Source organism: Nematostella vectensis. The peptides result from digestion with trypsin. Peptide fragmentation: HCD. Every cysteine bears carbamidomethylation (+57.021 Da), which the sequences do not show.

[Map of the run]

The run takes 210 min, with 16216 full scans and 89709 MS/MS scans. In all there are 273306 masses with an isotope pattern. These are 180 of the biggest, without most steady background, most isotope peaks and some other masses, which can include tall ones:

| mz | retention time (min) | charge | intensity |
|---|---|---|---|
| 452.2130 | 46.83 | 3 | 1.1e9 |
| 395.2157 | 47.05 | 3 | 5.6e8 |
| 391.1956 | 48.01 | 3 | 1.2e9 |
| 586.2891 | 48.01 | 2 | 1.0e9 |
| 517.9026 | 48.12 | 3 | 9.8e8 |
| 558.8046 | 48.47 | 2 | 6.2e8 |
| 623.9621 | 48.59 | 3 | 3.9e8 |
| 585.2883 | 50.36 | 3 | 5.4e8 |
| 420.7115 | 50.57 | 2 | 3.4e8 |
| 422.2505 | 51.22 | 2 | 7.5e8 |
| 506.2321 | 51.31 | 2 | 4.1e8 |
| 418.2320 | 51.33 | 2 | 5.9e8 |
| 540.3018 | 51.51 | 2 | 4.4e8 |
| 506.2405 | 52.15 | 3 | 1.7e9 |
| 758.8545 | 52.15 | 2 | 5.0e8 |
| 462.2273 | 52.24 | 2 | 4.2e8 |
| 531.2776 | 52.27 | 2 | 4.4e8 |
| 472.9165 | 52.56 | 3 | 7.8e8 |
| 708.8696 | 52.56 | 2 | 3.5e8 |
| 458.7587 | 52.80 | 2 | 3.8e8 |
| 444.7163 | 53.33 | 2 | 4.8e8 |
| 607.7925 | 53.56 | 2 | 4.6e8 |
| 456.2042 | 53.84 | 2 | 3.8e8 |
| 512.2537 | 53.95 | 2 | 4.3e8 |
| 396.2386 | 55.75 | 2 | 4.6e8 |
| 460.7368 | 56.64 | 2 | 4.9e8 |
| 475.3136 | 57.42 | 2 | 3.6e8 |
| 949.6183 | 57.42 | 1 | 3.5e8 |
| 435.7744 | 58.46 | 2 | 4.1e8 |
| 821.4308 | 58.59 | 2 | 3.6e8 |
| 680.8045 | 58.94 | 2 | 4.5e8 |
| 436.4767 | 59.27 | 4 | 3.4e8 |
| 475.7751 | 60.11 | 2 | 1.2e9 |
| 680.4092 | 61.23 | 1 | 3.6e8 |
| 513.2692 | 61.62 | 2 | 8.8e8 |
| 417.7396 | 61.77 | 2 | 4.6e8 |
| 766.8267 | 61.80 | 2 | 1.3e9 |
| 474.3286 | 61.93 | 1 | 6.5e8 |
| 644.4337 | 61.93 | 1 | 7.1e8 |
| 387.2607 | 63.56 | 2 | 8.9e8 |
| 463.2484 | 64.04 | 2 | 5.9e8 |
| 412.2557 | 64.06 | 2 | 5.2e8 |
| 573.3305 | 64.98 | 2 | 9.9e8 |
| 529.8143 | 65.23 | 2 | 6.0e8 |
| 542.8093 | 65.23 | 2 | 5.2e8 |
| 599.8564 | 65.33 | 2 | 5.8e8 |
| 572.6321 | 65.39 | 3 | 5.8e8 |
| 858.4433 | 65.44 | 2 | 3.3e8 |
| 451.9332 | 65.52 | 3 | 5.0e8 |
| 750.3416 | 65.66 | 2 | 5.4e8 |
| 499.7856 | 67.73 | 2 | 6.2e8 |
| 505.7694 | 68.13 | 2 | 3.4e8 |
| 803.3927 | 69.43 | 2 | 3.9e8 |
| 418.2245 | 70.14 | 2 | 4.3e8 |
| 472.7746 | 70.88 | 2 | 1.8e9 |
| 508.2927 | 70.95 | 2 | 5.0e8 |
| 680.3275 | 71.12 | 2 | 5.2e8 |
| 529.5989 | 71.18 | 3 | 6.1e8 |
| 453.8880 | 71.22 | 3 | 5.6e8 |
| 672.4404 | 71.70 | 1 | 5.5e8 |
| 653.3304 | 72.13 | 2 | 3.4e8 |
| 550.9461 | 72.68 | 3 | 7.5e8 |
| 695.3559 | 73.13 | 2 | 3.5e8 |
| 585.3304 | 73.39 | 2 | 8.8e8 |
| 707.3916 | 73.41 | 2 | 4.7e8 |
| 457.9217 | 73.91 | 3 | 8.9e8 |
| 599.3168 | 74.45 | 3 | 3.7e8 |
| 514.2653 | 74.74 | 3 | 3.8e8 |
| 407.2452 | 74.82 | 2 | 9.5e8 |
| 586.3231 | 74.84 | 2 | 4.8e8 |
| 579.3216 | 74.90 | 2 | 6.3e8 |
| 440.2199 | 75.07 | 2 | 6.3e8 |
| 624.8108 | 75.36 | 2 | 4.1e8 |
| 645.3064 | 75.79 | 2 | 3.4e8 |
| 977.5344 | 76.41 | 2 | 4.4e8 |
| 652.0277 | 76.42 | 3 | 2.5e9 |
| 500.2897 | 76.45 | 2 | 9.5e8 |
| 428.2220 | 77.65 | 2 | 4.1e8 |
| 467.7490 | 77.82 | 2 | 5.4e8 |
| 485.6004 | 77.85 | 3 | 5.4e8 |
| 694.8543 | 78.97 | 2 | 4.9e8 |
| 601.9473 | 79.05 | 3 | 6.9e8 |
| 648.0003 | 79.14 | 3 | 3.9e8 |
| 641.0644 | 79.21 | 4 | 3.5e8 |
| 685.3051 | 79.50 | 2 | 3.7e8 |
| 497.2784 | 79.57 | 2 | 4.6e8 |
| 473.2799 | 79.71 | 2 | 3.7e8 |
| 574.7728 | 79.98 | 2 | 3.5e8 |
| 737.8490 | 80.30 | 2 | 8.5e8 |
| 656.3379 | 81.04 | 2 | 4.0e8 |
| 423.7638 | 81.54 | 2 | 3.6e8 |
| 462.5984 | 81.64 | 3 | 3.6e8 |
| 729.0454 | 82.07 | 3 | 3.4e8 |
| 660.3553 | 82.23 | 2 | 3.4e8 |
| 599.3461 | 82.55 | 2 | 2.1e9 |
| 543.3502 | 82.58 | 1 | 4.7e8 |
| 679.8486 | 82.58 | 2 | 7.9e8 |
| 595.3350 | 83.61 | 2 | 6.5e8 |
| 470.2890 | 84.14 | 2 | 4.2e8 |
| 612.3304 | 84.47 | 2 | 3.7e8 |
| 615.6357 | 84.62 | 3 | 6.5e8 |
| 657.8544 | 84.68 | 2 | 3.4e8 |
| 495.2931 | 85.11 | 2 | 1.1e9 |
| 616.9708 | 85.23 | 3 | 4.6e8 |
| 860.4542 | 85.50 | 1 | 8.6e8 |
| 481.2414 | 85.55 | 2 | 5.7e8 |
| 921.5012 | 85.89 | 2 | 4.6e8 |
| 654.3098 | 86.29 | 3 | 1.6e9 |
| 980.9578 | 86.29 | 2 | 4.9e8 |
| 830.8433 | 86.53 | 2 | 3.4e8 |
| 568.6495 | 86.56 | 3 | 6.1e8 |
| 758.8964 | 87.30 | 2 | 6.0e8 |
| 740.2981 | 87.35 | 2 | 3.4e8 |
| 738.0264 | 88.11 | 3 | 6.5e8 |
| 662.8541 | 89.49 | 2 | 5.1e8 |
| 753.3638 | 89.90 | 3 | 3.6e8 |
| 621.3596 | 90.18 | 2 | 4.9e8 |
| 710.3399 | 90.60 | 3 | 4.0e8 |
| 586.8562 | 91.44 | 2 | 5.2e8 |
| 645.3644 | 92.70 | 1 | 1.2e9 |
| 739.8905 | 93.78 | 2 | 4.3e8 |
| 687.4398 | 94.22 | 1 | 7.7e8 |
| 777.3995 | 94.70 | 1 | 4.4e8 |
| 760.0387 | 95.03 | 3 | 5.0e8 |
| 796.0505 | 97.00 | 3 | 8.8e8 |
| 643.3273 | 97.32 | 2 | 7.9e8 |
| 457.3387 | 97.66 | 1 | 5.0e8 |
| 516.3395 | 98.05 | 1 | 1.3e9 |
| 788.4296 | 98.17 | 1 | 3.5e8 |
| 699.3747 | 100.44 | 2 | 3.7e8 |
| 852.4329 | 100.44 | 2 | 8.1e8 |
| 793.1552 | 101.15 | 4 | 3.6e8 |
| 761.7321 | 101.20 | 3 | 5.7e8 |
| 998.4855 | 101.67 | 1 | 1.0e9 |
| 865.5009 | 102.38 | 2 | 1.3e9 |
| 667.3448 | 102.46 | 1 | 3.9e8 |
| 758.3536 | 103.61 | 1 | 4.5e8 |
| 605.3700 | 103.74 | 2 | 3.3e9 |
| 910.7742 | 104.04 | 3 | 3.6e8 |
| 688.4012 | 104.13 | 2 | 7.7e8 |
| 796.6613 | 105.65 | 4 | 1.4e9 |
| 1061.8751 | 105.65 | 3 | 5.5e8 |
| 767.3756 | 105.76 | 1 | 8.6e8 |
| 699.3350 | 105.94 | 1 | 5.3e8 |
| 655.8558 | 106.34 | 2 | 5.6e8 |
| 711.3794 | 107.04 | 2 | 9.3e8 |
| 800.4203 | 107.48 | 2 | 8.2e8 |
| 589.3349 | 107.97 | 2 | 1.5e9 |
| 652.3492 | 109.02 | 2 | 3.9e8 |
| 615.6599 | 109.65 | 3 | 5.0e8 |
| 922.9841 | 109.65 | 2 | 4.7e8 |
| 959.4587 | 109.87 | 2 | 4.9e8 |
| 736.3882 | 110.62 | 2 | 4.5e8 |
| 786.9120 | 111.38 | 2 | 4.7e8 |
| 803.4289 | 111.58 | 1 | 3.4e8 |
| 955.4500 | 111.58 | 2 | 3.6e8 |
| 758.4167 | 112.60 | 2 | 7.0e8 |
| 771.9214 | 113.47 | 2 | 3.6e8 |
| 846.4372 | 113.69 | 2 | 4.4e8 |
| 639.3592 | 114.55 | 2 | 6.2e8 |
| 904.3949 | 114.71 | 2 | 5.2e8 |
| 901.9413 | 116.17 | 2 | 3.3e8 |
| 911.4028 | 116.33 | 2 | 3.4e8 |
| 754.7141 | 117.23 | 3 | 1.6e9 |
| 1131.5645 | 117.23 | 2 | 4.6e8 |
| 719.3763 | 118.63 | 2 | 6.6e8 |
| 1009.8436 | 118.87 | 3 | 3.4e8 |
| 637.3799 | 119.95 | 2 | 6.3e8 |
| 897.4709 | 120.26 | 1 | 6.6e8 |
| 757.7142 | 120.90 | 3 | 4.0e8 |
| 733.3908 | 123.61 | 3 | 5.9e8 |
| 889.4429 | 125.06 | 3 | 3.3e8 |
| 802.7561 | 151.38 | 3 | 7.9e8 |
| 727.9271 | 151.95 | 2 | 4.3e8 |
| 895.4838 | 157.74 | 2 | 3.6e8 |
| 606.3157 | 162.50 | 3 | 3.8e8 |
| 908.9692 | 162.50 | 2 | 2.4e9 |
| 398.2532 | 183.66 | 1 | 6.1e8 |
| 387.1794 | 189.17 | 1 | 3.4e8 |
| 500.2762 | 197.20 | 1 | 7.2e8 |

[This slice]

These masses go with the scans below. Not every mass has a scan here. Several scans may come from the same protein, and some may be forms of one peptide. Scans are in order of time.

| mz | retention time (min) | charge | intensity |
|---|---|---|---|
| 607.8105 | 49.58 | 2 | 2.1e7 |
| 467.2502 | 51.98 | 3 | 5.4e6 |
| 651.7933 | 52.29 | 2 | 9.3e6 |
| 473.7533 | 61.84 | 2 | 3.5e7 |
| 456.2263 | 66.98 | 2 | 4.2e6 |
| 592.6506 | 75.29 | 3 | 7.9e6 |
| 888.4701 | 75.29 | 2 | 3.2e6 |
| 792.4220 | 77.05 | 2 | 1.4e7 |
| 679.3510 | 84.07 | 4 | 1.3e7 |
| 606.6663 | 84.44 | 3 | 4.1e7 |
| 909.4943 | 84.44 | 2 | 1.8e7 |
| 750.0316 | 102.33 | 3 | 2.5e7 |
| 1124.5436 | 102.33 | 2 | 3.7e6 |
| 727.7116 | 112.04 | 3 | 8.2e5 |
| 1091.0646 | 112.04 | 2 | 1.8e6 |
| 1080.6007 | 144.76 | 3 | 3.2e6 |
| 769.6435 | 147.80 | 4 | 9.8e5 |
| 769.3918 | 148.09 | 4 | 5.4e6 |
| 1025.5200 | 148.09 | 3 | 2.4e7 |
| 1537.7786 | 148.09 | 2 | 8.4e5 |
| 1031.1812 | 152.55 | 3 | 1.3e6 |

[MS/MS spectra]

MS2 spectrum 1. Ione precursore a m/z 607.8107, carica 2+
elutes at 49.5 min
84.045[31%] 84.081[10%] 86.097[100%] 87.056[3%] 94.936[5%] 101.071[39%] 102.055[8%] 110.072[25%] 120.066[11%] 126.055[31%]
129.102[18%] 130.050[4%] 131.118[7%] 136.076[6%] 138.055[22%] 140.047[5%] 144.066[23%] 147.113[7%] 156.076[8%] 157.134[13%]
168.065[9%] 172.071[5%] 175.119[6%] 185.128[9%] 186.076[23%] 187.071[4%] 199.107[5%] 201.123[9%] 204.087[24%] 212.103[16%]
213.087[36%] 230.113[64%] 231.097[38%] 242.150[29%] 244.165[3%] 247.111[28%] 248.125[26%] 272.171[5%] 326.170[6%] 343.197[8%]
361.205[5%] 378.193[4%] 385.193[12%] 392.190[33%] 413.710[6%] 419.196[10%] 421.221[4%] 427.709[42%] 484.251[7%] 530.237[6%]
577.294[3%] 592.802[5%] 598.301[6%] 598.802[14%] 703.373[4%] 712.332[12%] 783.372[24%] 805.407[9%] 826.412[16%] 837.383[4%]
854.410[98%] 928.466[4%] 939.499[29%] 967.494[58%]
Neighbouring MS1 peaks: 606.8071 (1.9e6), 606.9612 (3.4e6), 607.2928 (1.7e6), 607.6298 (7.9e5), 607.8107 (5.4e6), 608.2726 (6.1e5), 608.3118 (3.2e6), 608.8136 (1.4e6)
Likeliest peptide: NNRPTEAALQT (0.99)
From: Clathrin heavy chain (NEMVEDRAFT_v1g163153, A7RVC0)
Fragment assignments:
| m/z | ion |
|---|---|
| 84.045 | Imm-E-H2O |
| 86.097 | Imm-L/I |
| 87.056 | a1 |
| 101.071 | Imm-Q |
| 102.055 | y1-H2O |
| 120.066 | y1 |
| 157.134 | internal-AL-CO |
| 185.128 | internal-AL |
| 199.107 | internal-PT |
| 230.113 | y2-H2O |
| 231.097 | y2-NH3 |
| 242.150 | internal-LQ |
| 248.125 | y2 |
| 343.197 | y3-H2O |
| 361.205 | y3 |
| 385.193 | b3 |
| 392.190 | b7^2 |
| 419.196 | b8-NH3^2 |
| 427.709 | b8^2 |
| 484.251 | b9^2 |
| 598.802 | precursor-H2O^2 |
| 712.332 | b6 |
| 783.372 | b7 |
| 826.412 | a8 |
| 837.383 | b8-NH3 |
| 854.410 | b8 |
| 939.499 | a9 |
| 967.494 | b9 |

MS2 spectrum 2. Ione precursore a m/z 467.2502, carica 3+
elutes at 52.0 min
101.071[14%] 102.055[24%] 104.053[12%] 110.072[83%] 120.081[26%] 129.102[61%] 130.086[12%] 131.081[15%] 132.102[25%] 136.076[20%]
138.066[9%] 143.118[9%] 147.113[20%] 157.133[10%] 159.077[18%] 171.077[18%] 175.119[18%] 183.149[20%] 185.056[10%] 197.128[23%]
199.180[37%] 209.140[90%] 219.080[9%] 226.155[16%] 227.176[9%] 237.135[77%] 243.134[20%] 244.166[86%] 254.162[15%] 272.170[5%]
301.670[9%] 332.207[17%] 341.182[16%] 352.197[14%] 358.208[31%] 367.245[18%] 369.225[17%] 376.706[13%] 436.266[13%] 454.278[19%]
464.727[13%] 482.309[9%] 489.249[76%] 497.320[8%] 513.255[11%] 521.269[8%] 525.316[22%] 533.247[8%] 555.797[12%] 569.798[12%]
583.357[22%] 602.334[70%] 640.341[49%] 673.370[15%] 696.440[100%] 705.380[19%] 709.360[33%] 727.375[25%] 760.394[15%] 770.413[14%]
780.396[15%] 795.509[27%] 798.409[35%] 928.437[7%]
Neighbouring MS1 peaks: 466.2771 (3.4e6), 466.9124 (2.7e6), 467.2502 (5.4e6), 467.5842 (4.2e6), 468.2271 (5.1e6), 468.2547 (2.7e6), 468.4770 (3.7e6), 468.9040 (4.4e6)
Likeliest peptide: RPISADSAIMNPK (0.99)
From: Clathrin heavy chain (NEMVEDRAFT_v1g163153, A7RVC0)
Fragment assignments:
| m/z | ion |
|---|---|
| 104.053 | Imm-M |
| 129.102 | y1-H2O |
| 130.086 | y1-NH3 |
| 131.081 | internal-SA-CO |
| 147.113 | y1 |
| 159.077 | internal-SA |
| 175.119 | b3-H2O^2 |
| 226.155 | y2-H2O |
| 237.135 | b2-NH3 |
| 244.166 | y2 |
| 254.162 | b2 |
| 301.670 | y5^2 |
| 341.182 | y3-NH3 |
| 358.208 | y3 |
| 367.245 | b3 |
| 436.266 | b4-H2O |
| 454.278 | b4 |
| 464.727 | y9-H2O^2 |
| 489.249 | y4 |
| 497.320 | a5 |
| 513.255 | b10-NH3^2 |
| 525.316 | b5 |
| 602.334 | y5 |
| 640.341 | b6 |
| 673.370 | y6 |
| 709.360 | b7-H2O |
| 727.375 | b7 |
| 770.413 | a8 |
| 780.396 | b8-H2O |
| 798.409 | b8 |

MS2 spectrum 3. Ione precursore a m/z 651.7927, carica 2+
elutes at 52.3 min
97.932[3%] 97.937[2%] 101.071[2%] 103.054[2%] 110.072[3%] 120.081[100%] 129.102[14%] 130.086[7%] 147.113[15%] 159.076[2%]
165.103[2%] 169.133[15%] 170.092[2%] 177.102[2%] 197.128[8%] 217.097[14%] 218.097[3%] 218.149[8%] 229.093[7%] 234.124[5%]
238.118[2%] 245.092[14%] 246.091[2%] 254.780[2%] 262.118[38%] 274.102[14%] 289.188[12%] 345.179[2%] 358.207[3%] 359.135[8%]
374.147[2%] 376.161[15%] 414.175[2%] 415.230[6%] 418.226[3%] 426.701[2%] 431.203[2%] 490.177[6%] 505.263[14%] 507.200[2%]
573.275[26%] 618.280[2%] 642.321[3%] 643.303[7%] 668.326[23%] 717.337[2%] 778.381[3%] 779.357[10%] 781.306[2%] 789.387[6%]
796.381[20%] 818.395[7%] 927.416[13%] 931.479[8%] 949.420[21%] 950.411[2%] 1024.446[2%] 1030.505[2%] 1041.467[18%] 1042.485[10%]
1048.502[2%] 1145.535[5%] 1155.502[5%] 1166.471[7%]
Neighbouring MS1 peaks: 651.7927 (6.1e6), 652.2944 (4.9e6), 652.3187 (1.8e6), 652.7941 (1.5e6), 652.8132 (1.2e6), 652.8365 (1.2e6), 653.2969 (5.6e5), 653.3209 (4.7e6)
Likeliest peptide: FNNMQYSEAAK (0.99)
From: Clathrin heavy chain (NEMVEDRAFT_v1g163153, A7RVC0)
Fragment assignments:
| m/z | ion |
|---|---|
| 101.071 | Imm-Q |
| 120.081 | Imm-F |
| 129.102 | y1-H2O |
| 130.086 | y1-NH3 |
| 147.113 | y1 |
| 218.097 | internal-NM-CO |
| 218.149 | y2 |
| 229.093 | internal-NN |
| 234.124 | a2 |
| 245.092 | b2-NH3 |
| 246.091 | internal-NM |
| 262.118 | b2 |
| 289.188 | y3 |
| 359.135 | b3-NH3 |
| 374.147 | internal-NMQ |
| 376.161 | b3 |
| 418.226 | y4 |
| 490.177 | b4-NH3 |
| 505.263 | y5 |
| 507.200 | b4 |
| 668.326 | y6 |
| 778.381 | y7-H2O |
| 779.357 | y7-NH3 |
| 781.306 | b6-NH3 |
| 796.381 | y7 |
| 927.416 | y8 |
| 1024.446 | y9-NH3 |
| 1041.467 | y9 |
| 1155.502 | y10 |

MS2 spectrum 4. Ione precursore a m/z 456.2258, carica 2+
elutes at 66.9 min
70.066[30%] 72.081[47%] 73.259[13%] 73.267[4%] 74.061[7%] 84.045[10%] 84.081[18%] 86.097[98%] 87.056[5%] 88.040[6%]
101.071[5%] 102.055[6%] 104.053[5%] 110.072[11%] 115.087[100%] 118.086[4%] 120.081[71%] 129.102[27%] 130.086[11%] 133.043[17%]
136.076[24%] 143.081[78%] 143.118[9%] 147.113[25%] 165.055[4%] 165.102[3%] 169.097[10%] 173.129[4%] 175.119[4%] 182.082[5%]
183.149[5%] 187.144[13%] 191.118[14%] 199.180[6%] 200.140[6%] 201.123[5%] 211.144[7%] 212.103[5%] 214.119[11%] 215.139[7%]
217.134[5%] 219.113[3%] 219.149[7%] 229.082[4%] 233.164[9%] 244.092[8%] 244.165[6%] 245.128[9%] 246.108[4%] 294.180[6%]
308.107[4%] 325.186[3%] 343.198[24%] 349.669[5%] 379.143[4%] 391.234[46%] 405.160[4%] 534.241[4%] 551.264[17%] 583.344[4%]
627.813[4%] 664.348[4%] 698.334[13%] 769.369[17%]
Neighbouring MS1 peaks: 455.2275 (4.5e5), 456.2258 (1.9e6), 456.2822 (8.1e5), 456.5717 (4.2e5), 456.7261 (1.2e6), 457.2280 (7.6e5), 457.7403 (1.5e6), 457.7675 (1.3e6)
Likeliest peptide: AAAFCPFK (0.99)
From: Clathrin heavy chain (NEMVEDRAFT_v1g163153, A7RVC0)
Fragment assignments:
| m/z | ion |
|---|---|
| 70.066 | Imm-P |
| 84.081 | Imm-K-NH3 |
| 115.087 | a2 |
| 120.081 | Imm-F |
| 129.102 | y1-H2O |
| 130.086 | y1-NH3 |
| 133.043 | Imm-C(cam) |
| 143.081 | b2 |
| 147.113 | y1 |
| 191.118 | internal-AF-CO |
| 214.119 | b3 |
| 217.134 | internal-PF-CO |
| 219.113 | internal-AF |
| 245.128 | internal-PF |
| 294.180 | y2 |
| 308.107 | internal-FC |
| 349.669 | y5^2 |
| 379.143 | internal-AFC |
| 391.234 | y3 |
| 405.160 | internal-FCP |
| 534.241 | y4-NH3 |
| 551.264 | y4 |
| 698.334 | y5 |
| 769.369 | y6 |

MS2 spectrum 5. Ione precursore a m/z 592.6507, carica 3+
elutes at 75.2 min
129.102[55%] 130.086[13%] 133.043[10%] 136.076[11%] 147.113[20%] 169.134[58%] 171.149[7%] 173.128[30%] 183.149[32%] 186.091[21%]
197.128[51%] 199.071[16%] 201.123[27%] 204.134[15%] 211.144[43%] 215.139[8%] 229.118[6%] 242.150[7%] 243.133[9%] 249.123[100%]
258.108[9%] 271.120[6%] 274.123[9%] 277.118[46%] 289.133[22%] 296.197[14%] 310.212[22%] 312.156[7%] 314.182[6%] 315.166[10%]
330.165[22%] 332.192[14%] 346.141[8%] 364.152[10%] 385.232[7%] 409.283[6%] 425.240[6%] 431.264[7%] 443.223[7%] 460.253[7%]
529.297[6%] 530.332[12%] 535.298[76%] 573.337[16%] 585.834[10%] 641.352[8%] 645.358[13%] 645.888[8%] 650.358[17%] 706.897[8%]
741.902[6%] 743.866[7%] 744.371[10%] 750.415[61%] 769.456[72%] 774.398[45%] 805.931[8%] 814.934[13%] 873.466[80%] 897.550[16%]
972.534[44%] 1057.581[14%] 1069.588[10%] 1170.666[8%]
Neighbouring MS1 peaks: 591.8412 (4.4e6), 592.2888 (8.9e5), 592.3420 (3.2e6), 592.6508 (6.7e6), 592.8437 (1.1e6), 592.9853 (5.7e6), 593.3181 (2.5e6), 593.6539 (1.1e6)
Likeliest peptide: FESLELCKPVLQQGK (0.99)
From: Clathrin heavy chain (NEMVEDRAFT_v1g163153, A7RVC0)
Fragment assignments:
| m/z | ion |
|---|---|
| 129.102 | y1-H2O |
| 130.086 | y1-NH3 |
| 133.043 | Imm-C(cam) |
| 147.113 | y1 |
| 204.134 | y2 |
| 249.123 | a2 |
| 277.118 | b2 |
| 312.156 | internal-ESL-H2O |
| 314.182 | y3-H2O |
| 315.166 | y3-NH3 |
| 330.165 | internal-ESL |
| 332.192 | y3 |
| 346.141 | b3-H2O |
| 364.152 | b3 |
| 385.232 | y7^2 |
| 443.223 | y4-NH3 |
| 460.253 | y4 |
| 529.297 | y9^2 |
| 573.337 | y5 |
| 585.834 | y10^2 |
| 641.352 | y11-H2O^2 |
| 650.358 | y11^2 |
| 706.897 | y12^2 |
| 741.902 | y13-NH3^2 |
| 750.415 | y13^2 |
| 769.456 | y7 |
| 805.931 | y14-H2O^2 |
| 814.934 | y14^2 |
| 897.550 | y8 |
| 1057.581 | y9 |
| 1170.666 | y10 |
Probably co-isolated: LPVVEDVNGIK, 2+, precursor 591.84. Ions: b2 211.144, b3 310.212, b4 409.283, y5 530.332, y6 645.358, y7 774.398, y8 873.466, y9 972.534, y10 1069.588

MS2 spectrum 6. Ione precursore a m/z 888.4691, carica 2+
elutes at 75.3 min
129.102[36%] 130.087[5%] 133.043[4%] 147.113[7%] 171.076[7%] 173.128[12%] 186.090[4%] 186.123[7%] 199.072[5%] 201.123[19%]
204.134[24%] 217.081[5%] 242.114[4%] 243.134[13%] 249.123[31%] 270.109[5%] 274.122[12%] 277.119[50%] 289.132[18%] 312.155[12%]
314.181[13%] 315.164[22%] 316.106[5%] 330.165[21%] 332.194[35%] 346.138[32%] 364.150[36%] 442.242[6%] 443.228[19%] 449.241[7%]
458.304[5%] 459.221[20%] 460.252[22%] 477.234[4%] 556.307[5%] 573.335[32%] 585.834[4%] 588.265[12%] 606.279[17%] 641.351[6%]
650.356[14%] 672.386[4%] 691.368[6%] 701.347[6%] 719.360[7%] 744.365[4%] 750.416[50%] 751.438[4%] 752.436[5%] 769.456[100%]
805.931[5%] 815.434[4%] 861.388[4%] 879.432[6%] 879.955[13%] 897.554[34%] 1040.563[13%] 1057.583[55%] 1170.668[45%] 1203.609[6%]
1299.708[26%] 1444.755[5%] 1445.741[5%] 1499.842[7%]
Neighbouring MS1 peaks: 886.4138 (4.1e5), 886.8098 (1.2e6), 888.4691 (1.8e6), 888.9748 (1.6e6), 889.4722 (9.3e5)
Same neutral mass as scan 5, at another charge and at about the same time. Shared peaks include that scan's y5, y7, y8, y9, y10, y10^2, y11^2 and y13^2.
Likeliest peptide: FESLELCKPVLQQGK (0.99)
From: Clathrin heavy chain (NEMVEDRAFT_v1g163153, A7RVC0)
Fragment assignments:
| m/z | ion |
|---|---|
| 129.102 | y1-H2O |
| 130.087 | y1-NH3 |
| 133.043 | Imm-C(cam) |
| 147.113 | y1 |
| 173.128 | internal-SL-CO |
| 186.123 | y2-H2O |
| 199.072 | internal-ES-H2O |
| 201.123 | internal-SL |
| 204.134 | y2 |
| 217.081 | internal-ES |
| 243.134 | internal-LE |
| 249.123 | a2 |
| 274.122 | internal-LC |
| 277.119 | b2 |
| 289.132 | internal-CK |
| 312.155 | internal-ESL-H2O |
| 314.181 | y3-H2O |
| 315.164 | y3-NH3 |
| 330.165 | internal-ESL |
| 332.194 | y3 |
| 346.138 | b3-H2O |
| 364.150 | b3 |
| 442.242 | y4-H2O |
| 443.228 | y4-NH3 |
| 449.241 | a4 |
| 459.221 | b4-H2O |
| 460.252 | y4 |
| 477.234 | b4 |
| 556.307 | y5-NH3 |
| 573.335 | y5 |
| 585.834 | y10^2 |
| 588.265 | b5-H2O |
| 606.279 | b5 |
| 641.351 | y11-H2O^2 |
| 650.356 | y11^2 |
| 691.368 | a6 |
| 701.347 | b6-H2O |
| 719.360 | b6 |
| 750.416 | y13^2 |
| 752.436 | y7-NH3 |
| 769.456 | y7 |
| 805.931 | y14-H2O^2 |
| 861.388 | b7-H2O |
| 879.955 | precursor-NH3^2 |
| 897.554 | y8 |
| 1040.563 | y9-NH3 |
| 1057.583 | y9 |
| 1170.668 | y10 |
| 1203.609 | b10 |
| 1299.708 | y11 |
| 1444.755 | b12 |

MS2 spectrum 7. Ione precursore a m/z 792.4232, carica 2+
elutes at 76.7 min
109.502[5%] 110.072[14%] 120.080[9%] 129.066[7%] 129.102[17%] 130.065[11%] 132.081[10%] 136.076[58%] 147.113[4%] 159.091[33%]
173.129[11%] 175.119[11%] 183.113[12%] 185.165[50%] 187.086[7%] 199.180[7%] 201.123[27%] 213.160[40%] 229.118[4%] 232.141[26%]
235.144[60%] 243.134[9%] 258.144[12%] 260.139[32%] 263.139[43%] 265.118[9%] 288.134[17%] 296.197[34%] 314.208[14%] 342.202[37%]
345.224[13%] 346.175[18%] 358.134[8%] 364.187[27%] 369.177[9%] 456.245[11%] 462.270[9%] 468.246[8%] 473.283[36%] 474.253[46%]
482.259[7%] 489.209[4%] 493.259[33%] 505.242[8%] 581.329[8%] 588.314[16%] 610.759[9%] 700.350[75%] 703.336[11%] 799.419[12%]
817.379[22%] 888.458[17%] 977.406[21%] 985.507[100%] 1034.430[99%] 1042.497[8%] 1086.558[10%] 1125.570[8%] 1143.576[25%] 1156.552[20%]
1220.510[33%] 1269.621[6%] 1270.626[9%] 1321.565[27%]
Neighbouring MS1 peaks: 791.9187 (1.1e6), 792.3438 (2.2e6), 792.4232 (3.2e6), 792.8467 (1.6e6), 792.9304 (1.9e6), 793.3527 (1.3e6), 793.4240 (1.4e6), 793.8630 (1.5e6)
Likeliest peptide: VIEVGTPPAGNSPFAK (0.99)
From: Clathrin heavy chain (NEMVEDRAFT_v1g163153, A7RVC0)
Fragment assignments:
| m/z | ion |
|---|---|
| 120.080 | Imm-F |
| 129.102 | y1-H2O |
| 147.113 | y1 |
| 185.165 | a2 |
| 201.123 | y2-NH3 |
| 213.160 | b2 |
| 258.144 | internal-VGT |
| 314.208 | a3 |
| 342.202 | b3 |
| 462.270 | y4 |
| 493.259 | y10^2 |
| 581.329 | b6-H2O |
| 703.336 | y7-NH3 |
| 888.458 | y9 |
| 985.507 | y10 |
| 1086.558 | y11 |
| 1125.570 | y12-H2O |
| 1143.576 | y12 |

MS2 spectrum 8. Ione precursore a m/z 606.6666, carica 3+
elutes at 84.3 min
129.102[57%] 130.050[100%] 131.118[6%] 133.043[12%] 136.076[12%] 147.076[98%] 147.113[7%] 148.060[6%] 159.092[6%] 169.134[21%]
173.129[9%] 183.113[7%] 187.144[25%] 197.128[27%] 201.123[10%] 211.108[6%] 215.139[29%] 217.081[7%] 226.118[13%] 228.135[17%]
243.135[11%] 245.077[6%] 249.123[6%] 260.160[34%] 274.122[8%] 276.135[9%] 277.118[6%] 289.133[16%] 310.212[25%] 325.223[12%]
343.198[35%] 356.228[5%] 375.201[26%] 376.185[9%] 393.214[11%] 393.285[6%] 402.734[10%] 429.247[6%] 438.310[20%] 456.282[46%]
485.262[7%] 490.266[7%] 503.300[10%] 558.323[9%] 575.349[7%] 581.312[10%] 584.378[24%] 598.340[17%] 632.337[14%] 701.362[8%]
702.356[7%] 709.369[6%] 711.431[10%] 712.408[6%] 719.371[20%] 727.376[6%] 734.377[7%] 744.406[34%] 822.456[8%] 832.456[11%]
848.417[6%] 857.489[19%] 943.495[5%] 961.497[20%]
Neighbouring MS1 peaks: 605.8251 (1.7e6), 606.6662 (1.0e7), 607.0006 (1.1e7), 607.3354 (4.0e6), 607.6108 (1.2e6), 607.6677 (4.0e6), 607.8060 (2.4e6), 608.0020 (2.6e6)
Likeliest peptide: LNKFESLELCKPVLQ (0.99)
From: Clathrin heavy chain (NEMVEDRAFT_v1g163153, A7RVC0)
Fragment assignments:
| m/z | ion |
|---|---|
| 130.050 | y1-NH3 |
| 133.043 | Imm-C(cam) |
| 147.076 | y1 |
| 169.134 | internal-PV-CO |
| 173.129 | internal-SL-CO |
| 183.113 | internal-SL-H2O |
| 197.128 | internal-PV |
| 201.123 | internal-SL |
| 211.108 | b2-NH3 |
| 217.081 | internal-ES |
| 228.135 | b2 |
| 243.135 | y2-NH3 |
| 249.123 | internal-FE-CO |
| 260.160 | y2 |
| 274.122 | internal-LC |
| 277.118 | internal-FE |
| 289.133 | internal-CK |
| 310.212 | internal-PVL |
| 325.223 | internal-KPV |
| 356.228 | b3 |
| 429.247 | y7^2 |
| 438.310 | internal-KPVL |
| 456.282 | y4 |
| 485.262 | y8-NH3^2 |
| 503.300 | b4 |
| 584.378 | y5 |
| 632.337 | b5 |
| 701.362 | b6-H2O |
| 719.371 | b6 |
| 727.376 | y6-NH3 |
| 744.406 | y6 |
| 832.456 | b7 |
| 857.489 | y7 |
| 943.495 | b8-H2O |
| 961.497 | b8 |

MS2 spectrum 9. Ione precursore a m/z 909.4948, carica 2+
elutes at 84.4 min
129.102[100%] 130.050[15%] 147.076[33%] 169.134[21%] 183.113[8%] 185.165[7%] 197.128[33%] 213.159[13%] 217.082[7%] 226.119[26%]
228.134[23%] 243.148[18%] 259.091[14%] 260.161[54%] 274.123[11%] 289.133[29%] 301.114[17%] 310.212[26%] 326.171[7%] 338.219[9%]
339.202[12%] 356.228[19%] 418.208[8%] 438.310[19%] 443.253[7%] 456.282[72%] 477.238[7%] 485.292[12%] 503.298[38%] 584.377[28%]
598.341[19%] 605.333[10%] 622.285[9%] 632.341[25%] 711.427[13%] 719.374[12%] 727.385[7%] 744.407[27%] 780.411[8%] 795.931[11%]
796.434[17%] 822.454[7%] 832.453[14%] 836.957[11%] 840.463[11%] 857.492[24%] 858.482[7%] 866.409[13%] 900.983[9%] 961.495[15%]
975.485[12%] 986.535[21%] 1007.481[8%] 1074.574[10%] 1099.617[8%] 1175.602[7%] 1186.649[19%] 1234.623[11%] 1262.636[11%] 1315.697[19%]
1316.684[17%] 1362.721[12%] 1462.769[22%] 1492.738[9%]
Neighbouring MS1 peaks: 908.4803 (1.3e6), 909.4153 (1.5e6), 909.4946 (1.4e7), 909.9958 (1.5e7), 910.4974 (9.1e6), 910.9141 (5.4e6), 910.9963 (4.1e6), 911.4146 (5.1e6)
Same neutral mass as scan 8, in a different charge state and at about the same time. Recurring here: scan 8's b7, b8, y1, y2, y4, y5, y6 and y7.
Likeliest peptide: LNKFESLELCKPVLQ (0.99)
From: Clathrin heavy chain (NEMVEDRAFT_v1g163153, A7RVC0)
Fragment assignments:
| m/z | ion |
|---|---|
| 130.050 | y1-NH3 |
| 147.076 | y1 |
| 169.134 | internal-PV-CO |
| 185.165 | internal-VL-CO |
| 197.128 | internal-PV |
| 213.159 | internal-VL |
| 217.082 | internal-ES |
| 228.134 | b2 |
| 243.148 | internal-NK |
| 260.161 | y2 |
| 274.123 | internal-LC |
| 289.133 | internal-CK |
| 310.212 | internal-PVL |
| 338.219 | b3-H2O |
| 339.202 | b3-NH3 |
| 356.228 | b3 |
| 438.310 | internal-KPVL |
| 443.253 | internal-SLEL |
| 456.282 | y4 |
| 477.238 | internal-FESL |
| 485.292 | b4-H2O |
| 503.298 | b4 |
| 584.377 | y5 |
| 632.341 | b5 |
| 719.374 | b6 |
| 727.385 | y6-NH3 |
| 744.407 | y6 |
| 795.931 | y13^2 |
| 796.434 | y13^2+i |
| 832.453 | b7 |
| 840.463 | y7-NH3 |
| 857.492 | y7 |
| 900.983 | precursor-NH3^2 |
| 961.495 | b8 |
| 986.535 | y8 |
| 1074.574 | b9 |
| 1099.617 | y9 |
| 1186.649 | y10 |
| 1234.623 | b10 |
| 1315.697 | y11 |
| 1362.721 | b11 |
| 1462.769 | y12 |

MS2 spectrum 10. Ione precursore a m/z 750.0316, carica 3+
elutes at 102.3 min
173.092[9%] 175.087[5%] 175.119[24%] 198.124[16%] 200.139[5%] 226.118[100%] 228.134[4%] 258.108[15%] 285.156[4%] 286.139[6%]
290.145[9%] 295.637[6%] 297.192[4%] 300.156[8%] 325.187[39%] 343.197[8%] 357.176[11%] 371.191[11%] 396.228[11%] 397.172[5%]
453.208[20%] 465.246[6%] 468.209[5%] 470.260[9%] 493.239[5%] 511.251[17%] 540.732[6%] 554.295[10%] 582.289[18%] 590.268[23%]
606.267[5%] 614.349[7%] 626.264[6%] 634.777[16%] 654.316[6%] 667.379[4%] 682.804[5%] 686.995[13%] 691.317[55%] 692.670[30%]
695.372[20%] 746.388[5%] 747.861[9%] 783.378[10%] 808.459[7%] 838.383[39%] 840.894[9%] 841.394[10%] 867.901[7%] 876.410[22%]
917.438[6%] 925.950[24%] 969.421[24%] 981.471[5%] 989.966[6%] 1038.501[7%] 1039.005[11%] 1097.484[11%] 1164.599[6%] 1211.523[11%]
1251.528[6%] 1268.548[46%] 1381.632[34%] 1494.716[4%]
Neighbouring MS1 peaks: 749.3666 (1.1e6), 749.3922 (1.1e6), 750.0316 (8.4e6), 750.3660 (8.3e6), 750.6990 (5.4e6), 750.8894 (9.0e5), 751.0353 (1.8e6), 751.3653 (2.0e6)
Likeliest peptide: TAPQVADAILGNQMFTHYDR (0.99)
From: Clathrin heavy chain (NEMVEDRAFT_v1g163153, A7RVC0)
Fragment assignments:
| m/z | ion |
|---|---|
| 173.092 | b2 |
| 175.119 | y1 |
| 198.124 | internal-PQ-CO |
| 200.139 | internal-QV-CO |
| 226.118 | internal-PQ |
| 228.134 | internal-QV |
| 258.108 | internal-ADA |
| 285.156 | internal-LGN |
| 286.139 | internal-VAD |
| 290.145 | y2 |
| 295.637 | y4^2 |
| 300.156 | internal-DAI |
| 325.187 | internal-PQV |
| 357.176 | internal-VADA |
| 371.191 | internal-ADAI |
| 453.208 | y3 |
| 511.251 | internal-PQVAD |
| 540.732 | y8-NH3^2 |
| 582.289 | internal-PQVADA |
| 590.268 | y4 |
| 606.267 | y9^2 |
| 626.264 | y10-NH3^2 |
| 634.777 | y10^2 |
| 682.804 | y11-NH3^2 |
| 691.317 | y5 |
| 692.670 | y18^3 |
| 747.861 | y12^2 |
| 783.378 | y13^2 |
| 838.383 | y6 |
| 840.894 | y14^2 |
| 841.394 | y14^2+i |
| 867.901 | y15-NH3^2 |
| 876.410 | y15^2 |
| 917.438 | y16-NH3^2 |
| 925.950 | y16^2 |
| 969.421 | y7 |
| 981.471 | y17-NH3^2 |
| 1038.501 | y18^2 |
| 1039.005 | y18^2+i |
| 1097.484 | y8 |
| 1211.523 | y9 |
| 1251.528 | y10-NH3 |
| 1268.548 | y10 |
| 1381.632 | y11 |
| 1494.716 | y12 |

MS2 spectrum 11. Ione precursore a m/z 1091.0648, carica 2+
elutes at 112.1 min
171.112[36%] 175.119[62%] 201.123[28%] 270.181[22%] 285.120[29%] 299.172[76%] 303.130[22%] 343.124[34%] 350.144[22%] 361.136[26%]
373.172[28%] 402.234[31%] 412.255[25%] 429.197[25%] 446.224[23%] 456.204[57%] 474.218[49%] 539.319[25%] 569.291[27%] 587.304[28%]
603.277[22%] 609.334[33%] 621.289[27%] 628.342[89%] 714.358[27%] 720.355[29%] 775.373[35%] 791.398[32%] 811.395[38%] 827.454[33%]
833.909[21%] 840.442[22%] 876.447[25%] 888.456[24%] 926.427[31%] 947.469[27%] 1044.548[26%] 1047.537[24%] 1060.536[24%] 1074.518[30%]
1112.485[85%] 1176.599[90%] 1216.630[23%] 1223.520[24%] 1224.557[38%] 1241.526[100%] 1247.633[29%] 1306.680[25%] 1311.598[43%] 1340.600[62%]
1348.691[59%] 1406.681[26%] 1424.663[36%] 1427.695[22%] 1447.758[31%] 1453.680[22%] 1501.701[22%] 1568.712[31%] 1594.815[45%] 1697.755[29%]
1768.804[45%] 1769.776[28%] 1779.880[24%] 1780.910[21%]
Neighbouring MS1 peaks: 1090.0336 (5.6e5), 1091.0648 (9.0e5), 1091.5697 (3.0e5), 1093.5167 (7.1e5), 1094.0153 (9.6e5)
Likeliest peptide: ISGDTIFVTAPHDPTGGIIGVN (0.99)
From: Clathrin heavy chain (NEMVEDRAFT_v1g163153, A7RVC0)
Fragment assignments:
| m/z | ion |
|---|---|
| 201.123 | b2 |
| 270.181 | internal-IGV |
| 350.144 | internal-PHD |
| 361.136 | internal-SGDT |
| 373.172 | b4 |
| 402.234 | y4 |
| 446.224 | a5 |
| 456.204 | b5-H2O |
| 474.218 | b5 |
| 539.319 | internal-PTGGII |
| 569.291 | b6-H2O |
| 587.304 | b6 |
| 827.454 | y9 |
| 833.909 | b17^2 |
| 1176.599 | y12 |
| 1247.633 | y13 |
| 1348.691 | y14 |
| 1447.758 | y15 |
| 1594.815 | y16 |
| 1779.880 | b18 |

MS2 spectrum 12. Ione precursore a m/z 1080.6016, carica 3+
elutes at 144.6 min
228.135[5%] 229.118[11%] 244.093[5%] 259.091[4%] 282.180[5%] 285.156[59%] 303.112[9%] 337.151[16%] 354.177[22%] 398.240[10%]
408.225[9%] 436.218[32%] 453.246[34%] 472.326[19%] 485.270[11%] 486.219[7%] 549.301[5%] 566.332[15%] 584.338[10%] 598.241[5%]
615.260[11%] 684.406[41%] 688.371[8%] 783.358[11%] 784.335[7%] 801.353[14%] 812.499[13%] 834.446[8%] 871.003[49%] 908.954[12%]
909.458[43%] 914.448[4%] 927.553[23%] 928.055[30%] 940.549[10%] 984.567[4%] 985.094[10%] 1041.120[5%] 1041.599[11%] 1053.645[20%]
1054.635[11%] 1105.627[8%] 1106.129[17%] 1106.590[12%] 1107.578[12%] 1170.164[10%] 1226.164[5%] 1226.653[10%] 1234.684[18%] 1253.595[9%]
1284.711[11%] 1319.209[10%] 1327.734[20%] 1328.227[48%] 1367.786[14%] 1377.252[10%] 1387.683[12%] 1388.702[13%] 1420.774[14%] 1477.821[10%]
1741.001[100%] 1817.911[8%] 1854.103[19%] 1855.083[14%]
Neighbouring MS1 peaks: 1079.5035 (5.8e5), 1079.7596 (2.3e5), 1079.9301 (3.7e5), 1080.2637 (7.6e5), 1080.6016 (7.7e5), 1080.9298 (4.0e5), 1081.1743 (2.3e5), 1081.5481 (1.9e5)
Likeliest peptide: GQVLSVSVEEENIIPYITNVLQKPDLALR isolated at M+2 (0.99)
From: Clathrin heavy chain (NEMVEDRAFT_v1g163153, A7RVC0)
Fragment assignments:
| m/z | ion |
|---|---|
| 228.135 | internal-QV |
| 229.118 | internal-VE |
| 244.093 | internal-EN |
| 259.091 | internal-EE |
| 285.156 | b3 |
| 398.240 | b4 |
| 472.326 | y4 |
| 485.270 | b5 |
| 486.219 | internal-EENI |
| 566.332 | b6-H2O |
| 584.338 | b6 |
| 684.406 | y6 |
| 688.371 | internal-PYITNV |
| 812.499 | y7 |
| 871.003 | y15^2 |
| 927.553 | y16^2 |
| 928.055 | y16^2+i |
| 940.549 | y8 |
| 1041.120 | y18^2 |
| 1053.645 | y9 |
| 1105.627 | y19^2 |
| 1106.129 | y19^2+i |
| 1170.164 | y20^2 |
| 1226.164 | y21-NH3^2 |
| 1234.684 | y21^2 |
| 1253.595 | b12-H2O |
| 1319.209 | y23-NH3^2 |
| 1327.734 | y23^2 |
| 1328.227 | y23^2+i |
| 1367.786 | y12 |
| 1377.252 | y24^2 |
| 1420.774 | y25^2 |
| 1741.001 | y15 |
| 1854.103 | y16 |

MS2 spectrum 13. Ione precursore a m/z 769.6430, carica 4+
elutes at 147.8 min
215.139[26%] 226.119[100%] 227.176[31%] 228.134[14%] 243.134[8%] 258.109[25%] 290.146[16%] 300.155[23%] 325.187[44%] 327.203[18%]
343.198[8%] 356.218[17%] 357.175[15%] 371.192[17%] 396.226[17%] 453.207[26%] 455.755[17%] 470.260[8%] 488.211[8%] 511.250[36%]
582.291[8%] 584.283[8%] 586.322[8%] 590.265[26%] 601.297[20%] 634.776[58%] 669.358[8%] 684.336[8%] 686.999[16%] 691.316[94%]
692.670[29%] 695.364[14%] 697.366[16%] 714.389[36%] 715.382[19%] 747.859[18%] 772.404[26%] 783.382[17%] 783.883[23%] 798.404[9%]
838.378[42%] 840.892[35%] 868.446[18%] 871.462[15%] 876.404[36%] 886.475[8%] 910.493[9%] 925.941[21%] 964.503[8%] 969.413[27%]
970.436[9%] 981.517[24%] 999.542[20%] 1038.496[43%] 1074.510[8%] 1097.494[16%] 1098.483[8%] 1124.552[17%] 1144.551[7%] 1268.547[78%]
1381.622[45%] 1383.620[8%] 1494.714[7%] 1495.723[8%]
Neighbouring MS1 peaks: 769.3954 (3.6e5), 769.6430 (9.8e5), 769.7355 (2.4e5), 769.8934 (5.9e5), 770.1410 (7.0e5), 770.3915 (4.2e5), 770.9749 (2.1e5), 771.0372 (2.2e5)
Likeliest peptide: LLEMNLLTAPQVADAILGNQMFTHYDR isolated at M+1 (0.99)
From: Clathrin heavy chain (NEMVEDRAFT_v1g163153, A7RVC0)
Fragment assignments:
| m/z | ion |
|---|---|
| 215.139 | internal-LT |
| 226.119 | internal-PQ |
| 227.176 | b2 |
| 228.134 | internal-NL |
| 243.134 | internal-LE |
| 258.109 | internal-ADA |
| 290.146 | y2 |
| 300.155 | internal-DAI |
| 325.187 | internal-PQV |
| 356.218 | b3 |
| 357.175 | internal-VADA |
| 371.192 | internal-ADAI |
| 396.226 | internal-APQV |
| 453.207 | y3 |
| 511.250 | internal-PQVAD |
| 582.291 | internal-PQVADA |
| 584.283 | b5-NH3 |
| 590.265 | y4 |
| 601.297 | b5 |
| 634.776 | y10^2 |
| 691.316 | y5 |
| 692.670 | y18^3 |
| 697.366 | b6-NH3 |
| 714.389 | b6 |
| 747.859 | y12^2 |
| 783.382 | y13^2 |
| 783.883 | y13^2+i |
| 838.378 | y6 |
| 840.892 | y14^2 |
| 876.404 | y15^2 |
| 910.493 | b8-H2O |
| 925.941 | y16^2 |
| 969.413 | y7 |
| 999.542 | b9 |
| 1038.496 | y18^2 |
| 1097.494 | y8 |
| 1124.552 | y20^2 |
| 1268.547 | y10 |
| 1381.622 | y11 |
| 1494.714 | y12 |
| 1495.723 | y12+i |

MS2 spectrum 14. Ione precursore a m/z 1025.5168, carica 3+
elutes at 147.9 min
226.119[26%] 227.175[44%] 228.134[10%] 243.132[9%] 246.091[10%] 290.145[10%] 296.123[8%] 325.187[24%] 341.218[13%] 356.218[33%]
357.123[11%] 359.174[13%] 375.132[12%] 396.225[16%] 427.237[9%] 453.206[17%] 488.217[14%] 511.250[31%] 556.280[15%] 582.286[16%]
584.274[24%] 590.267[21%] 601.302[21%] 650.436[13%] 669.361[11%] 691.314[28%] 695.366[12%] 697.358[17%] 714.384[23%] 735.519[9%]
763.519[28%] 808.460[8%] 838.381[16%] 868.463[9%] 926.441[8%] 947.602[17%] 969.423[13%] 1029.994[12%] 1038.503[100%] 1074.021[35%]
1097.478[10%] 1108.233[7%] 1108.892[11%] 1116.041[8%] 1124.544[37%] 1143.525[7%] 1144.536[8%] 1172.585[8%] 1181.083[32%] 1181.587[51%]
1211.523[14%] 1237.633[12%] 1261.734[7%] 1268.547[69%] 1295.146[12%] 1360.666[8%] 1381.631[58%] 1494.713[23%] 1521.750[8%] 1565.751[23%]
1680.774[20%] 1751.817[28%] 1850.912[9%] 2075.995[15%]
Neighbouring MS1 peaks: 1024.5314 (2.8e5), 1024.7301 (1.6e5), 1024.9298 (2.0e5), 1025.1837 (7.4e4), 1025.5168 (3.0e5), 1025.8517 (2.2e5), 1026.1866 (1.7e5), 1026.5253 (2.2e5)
Compared with scan 10, this peptide measures about 826.46 Da heavier. The peaks in common include scan 10's y6, y7, y8, y9, y10, y11, y12 and y18^2.
Likeliest peptide: LLEMNLLTAPQVADAILGNQMFTHYDR (0.99)
From: Clathrin heavy chain (NEMVEDRAFT_v1g163153, A7RVC0)
Fragment assignments:
| m/z | ion |
|---|---|
| 226.119 | internal-PQ |
| 227.175 | b2 |
| 228.134 | internal-NL |
| 243.132 | internal-LE |
| 246.091 | internal-MN |
| 290.145 | y2 |
| 325.187 | internal-PQV |
| 341.218 | internal-NLL |
| 356.218 | b3 |
| 357.123 | internal-EMN-H2O |
| 359.174 | internal-MNL |
| 375.132 | internal-EMN |
| 396.225 | internal-APQV |
| 453.206 | y3 |
| 488.217 | internal-LEMN |
| 511.250 | internal-PQVAD |
| 582.286 | internal-PQVADA |
| 584.274 | b5-NH3 |
| 590.267 | y4 |
| 601.302 | b5 |
| 691.314 | y5 |
| 697.358 | b6-NH3 |
| 714.384 | b6 |
| 838.381 | y6 |
| 969.423 | y7 |
| 1029.994 | y18-NH3^2 |
| 1038.503 | y18^2 |
| 1074.021 | y19^2 |
| 1097.478 | y8 |
| 1124.544 | y20^2 |
| 1181.083 | y21^2 |
| 1181.587 | y21^2+i |
| 1211.523 | y9 |
| 1237.633 | y22^2 |
| 1268.547 | y10 |
| 1381.631 | y11 |
| 1494.713 | y12 |
| 1565.751 | y13 |
| 1680.774 | y14 |
| 1751.817 | y15 |
| 2075.995 | y18 |

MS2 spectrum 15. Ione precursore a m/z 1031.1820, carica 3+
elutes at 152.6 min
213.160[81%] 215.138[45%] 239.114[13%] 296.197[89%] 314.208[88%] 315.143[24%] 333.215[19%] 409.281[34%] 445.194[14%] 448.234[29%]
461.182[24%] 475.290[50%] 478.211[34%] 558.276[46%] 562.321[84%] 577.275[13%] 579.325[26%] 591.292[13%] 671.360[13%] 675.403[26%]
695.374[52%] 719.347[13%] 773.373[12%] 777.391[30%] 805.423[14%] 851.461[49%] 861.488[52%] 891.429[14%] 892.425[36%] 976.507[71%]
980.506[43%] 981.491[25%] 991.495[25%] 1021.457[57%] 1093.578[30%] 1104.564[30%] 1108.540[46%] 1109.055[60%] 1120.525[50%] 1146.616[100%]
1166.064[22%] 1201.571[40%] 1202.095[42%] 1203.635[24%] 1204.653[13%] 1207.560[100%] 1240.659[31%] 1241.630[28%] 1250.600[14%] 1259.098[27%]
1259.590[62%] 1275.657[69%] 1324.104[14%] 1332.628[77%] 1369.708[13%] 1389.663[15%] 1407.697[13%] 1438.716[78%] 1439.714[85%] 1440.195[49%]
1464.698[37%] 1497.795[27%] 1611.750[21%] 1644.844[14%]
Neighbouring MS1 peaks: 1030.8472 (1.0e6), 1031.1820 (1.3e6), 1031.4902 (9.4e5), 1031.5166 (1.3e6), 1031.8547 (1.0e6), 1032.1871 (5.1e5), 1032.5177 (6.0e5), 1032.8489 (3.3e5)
Likeliest peptide: THLLNPEWLVNYFGSLSVEDSLECLR (0.99)
From: Clathrin heavy chain (NEMVEDRAFT_v1g163153, A7RVC0)
Fragment assignments:
| m/z | ion |
|---|---|
| 239.114 | b2 |
| 445.194 | internal-EDSL |
| 448.234 | y3 |
| 577.275 | y4 |
| 579.325 | b5 |
| 777.391 | y6 |
| 805.423 | b7 |
| 892.425 | y7 |
| 991.495 | b8 |
| 1021.457 | y8 |
| 1104.564 | b9 |
| 1120.525 | y9 |
| 1201.571 | b21^2 |
| 1203.635 | b10 |
| 1207.560 | y10 |
| 1389.663 | y12-H2O |
| 1407.697 | y12 |
| 1464.698 | y13 |
| 1611.750 | y14 |
Probably co-isolated: VITIFDADGNGEVDFKEFIEGVSQFSVK, 3+, precursor 1030.85. Ions: b2 213.160, b3 314.208, y3 333.215, y6 695.374, y8 851.461, y9 980.506, y11 1240.659, y13 1497.795

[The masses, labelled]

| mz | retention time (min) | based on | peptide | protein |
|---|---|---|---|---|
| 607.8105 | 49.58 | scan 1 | NNRPTEAALQT | Clathrin heavy chain (A7RVC0) |
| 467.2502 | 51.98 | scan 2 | RPISADSAIMNPK | Clathrin heavy chain (A7RVC0) |
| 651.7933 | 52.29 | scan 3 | FNNMQYSEAAK | Clathrin heavy chain (A7RVC0) |
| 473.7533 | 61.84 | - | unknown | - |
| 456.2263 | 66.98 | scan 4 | AAAFCPFK | Clathrin heavy chain (A7RVC0) |
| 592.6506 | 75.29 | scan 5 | FESLELCKPVLQQGK | Clathrin heavy chain (A7RVC0) |
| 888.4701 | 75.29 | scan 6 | FESLELCKPVLQQGK | Clathrin heavy chain (A7RVC0) |
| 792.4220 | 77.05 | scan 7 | VIEVGTPPAGNSPFAK | Clathrin heavy chain (A7RVC0) |
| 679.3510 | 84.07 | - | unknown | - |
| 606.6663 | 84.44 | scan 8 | LNKFESLELCKPVLQ | Clathrin heavy chain (A7RVC0) |
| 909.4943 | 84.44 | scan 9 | LNKFESLELCKPVLQ | Clathrin heavy chain (A7RVC0) |
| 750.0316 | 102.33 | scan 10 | TAPQVADAILGNQMFTHYDR | Clathrin heavy chain (A7RVC0) |
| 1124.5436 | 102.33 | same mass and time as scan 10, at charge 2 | TAPQVADAILGNQMFTHYDR | Clathrin heavy chain (A7RVC0) |
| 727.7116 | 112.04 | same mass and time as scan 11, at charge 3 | ISGDTIFVTAPHDPTGGIIGVN | Clathrin heavy chain (A7RVC0) |
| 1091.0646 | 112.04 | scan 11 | ISGDTIFVTAPHDPTGGIIGVN | Clathrin heavy chain (A7RVC0) |
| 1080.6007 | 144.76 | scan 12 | GQVLSVSVEEENIIPYITNVLQKPDLALR isolated at M+2 | Clathrin heavy chain (A7RVC0) |
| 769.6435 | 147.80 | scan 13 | LLEMNLLTAPQVADAILGNQMFTHYDR isolated at M+1 | Clathrin heavy chain (A7RVC0) |
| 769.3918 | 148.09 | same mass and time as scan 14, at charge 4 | LLEMNLLTAPQVADAILGNQMFTHYDR | Clathrin heavy chain (A7RVC0) |
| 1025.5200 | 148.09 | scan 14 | LLEMNLLTAPQVADAILGNQMFTHYDR | Clathrin heavy chain (A7RVC0) |
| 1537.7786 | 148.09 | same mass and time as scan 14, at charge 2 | LLEMNLLTAPQVADAILGNQMFTHYDR | Clathrin heavy chain (A7RVC0) |
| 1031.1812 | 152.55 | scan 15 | THLLNPEWLVNYFGSLSVEDSLECLR | Clathrin heavy chain (A7RVC0) |

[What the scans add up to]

- Scans 1, 2, 3, 4, 5, 6, 7, 8, 9, 10, 11, 12, 13, 14 and 15: 12 peptides of Clathrin heavy chain (NEMVEDRAFT_v1g163153, A7RVC0). These scans cover residues 64-76, 198-205, 230-245, 298-319, 322-350, 372-382, 427-444, 573-583, 585-611 and 644-669 of its 1677 residues.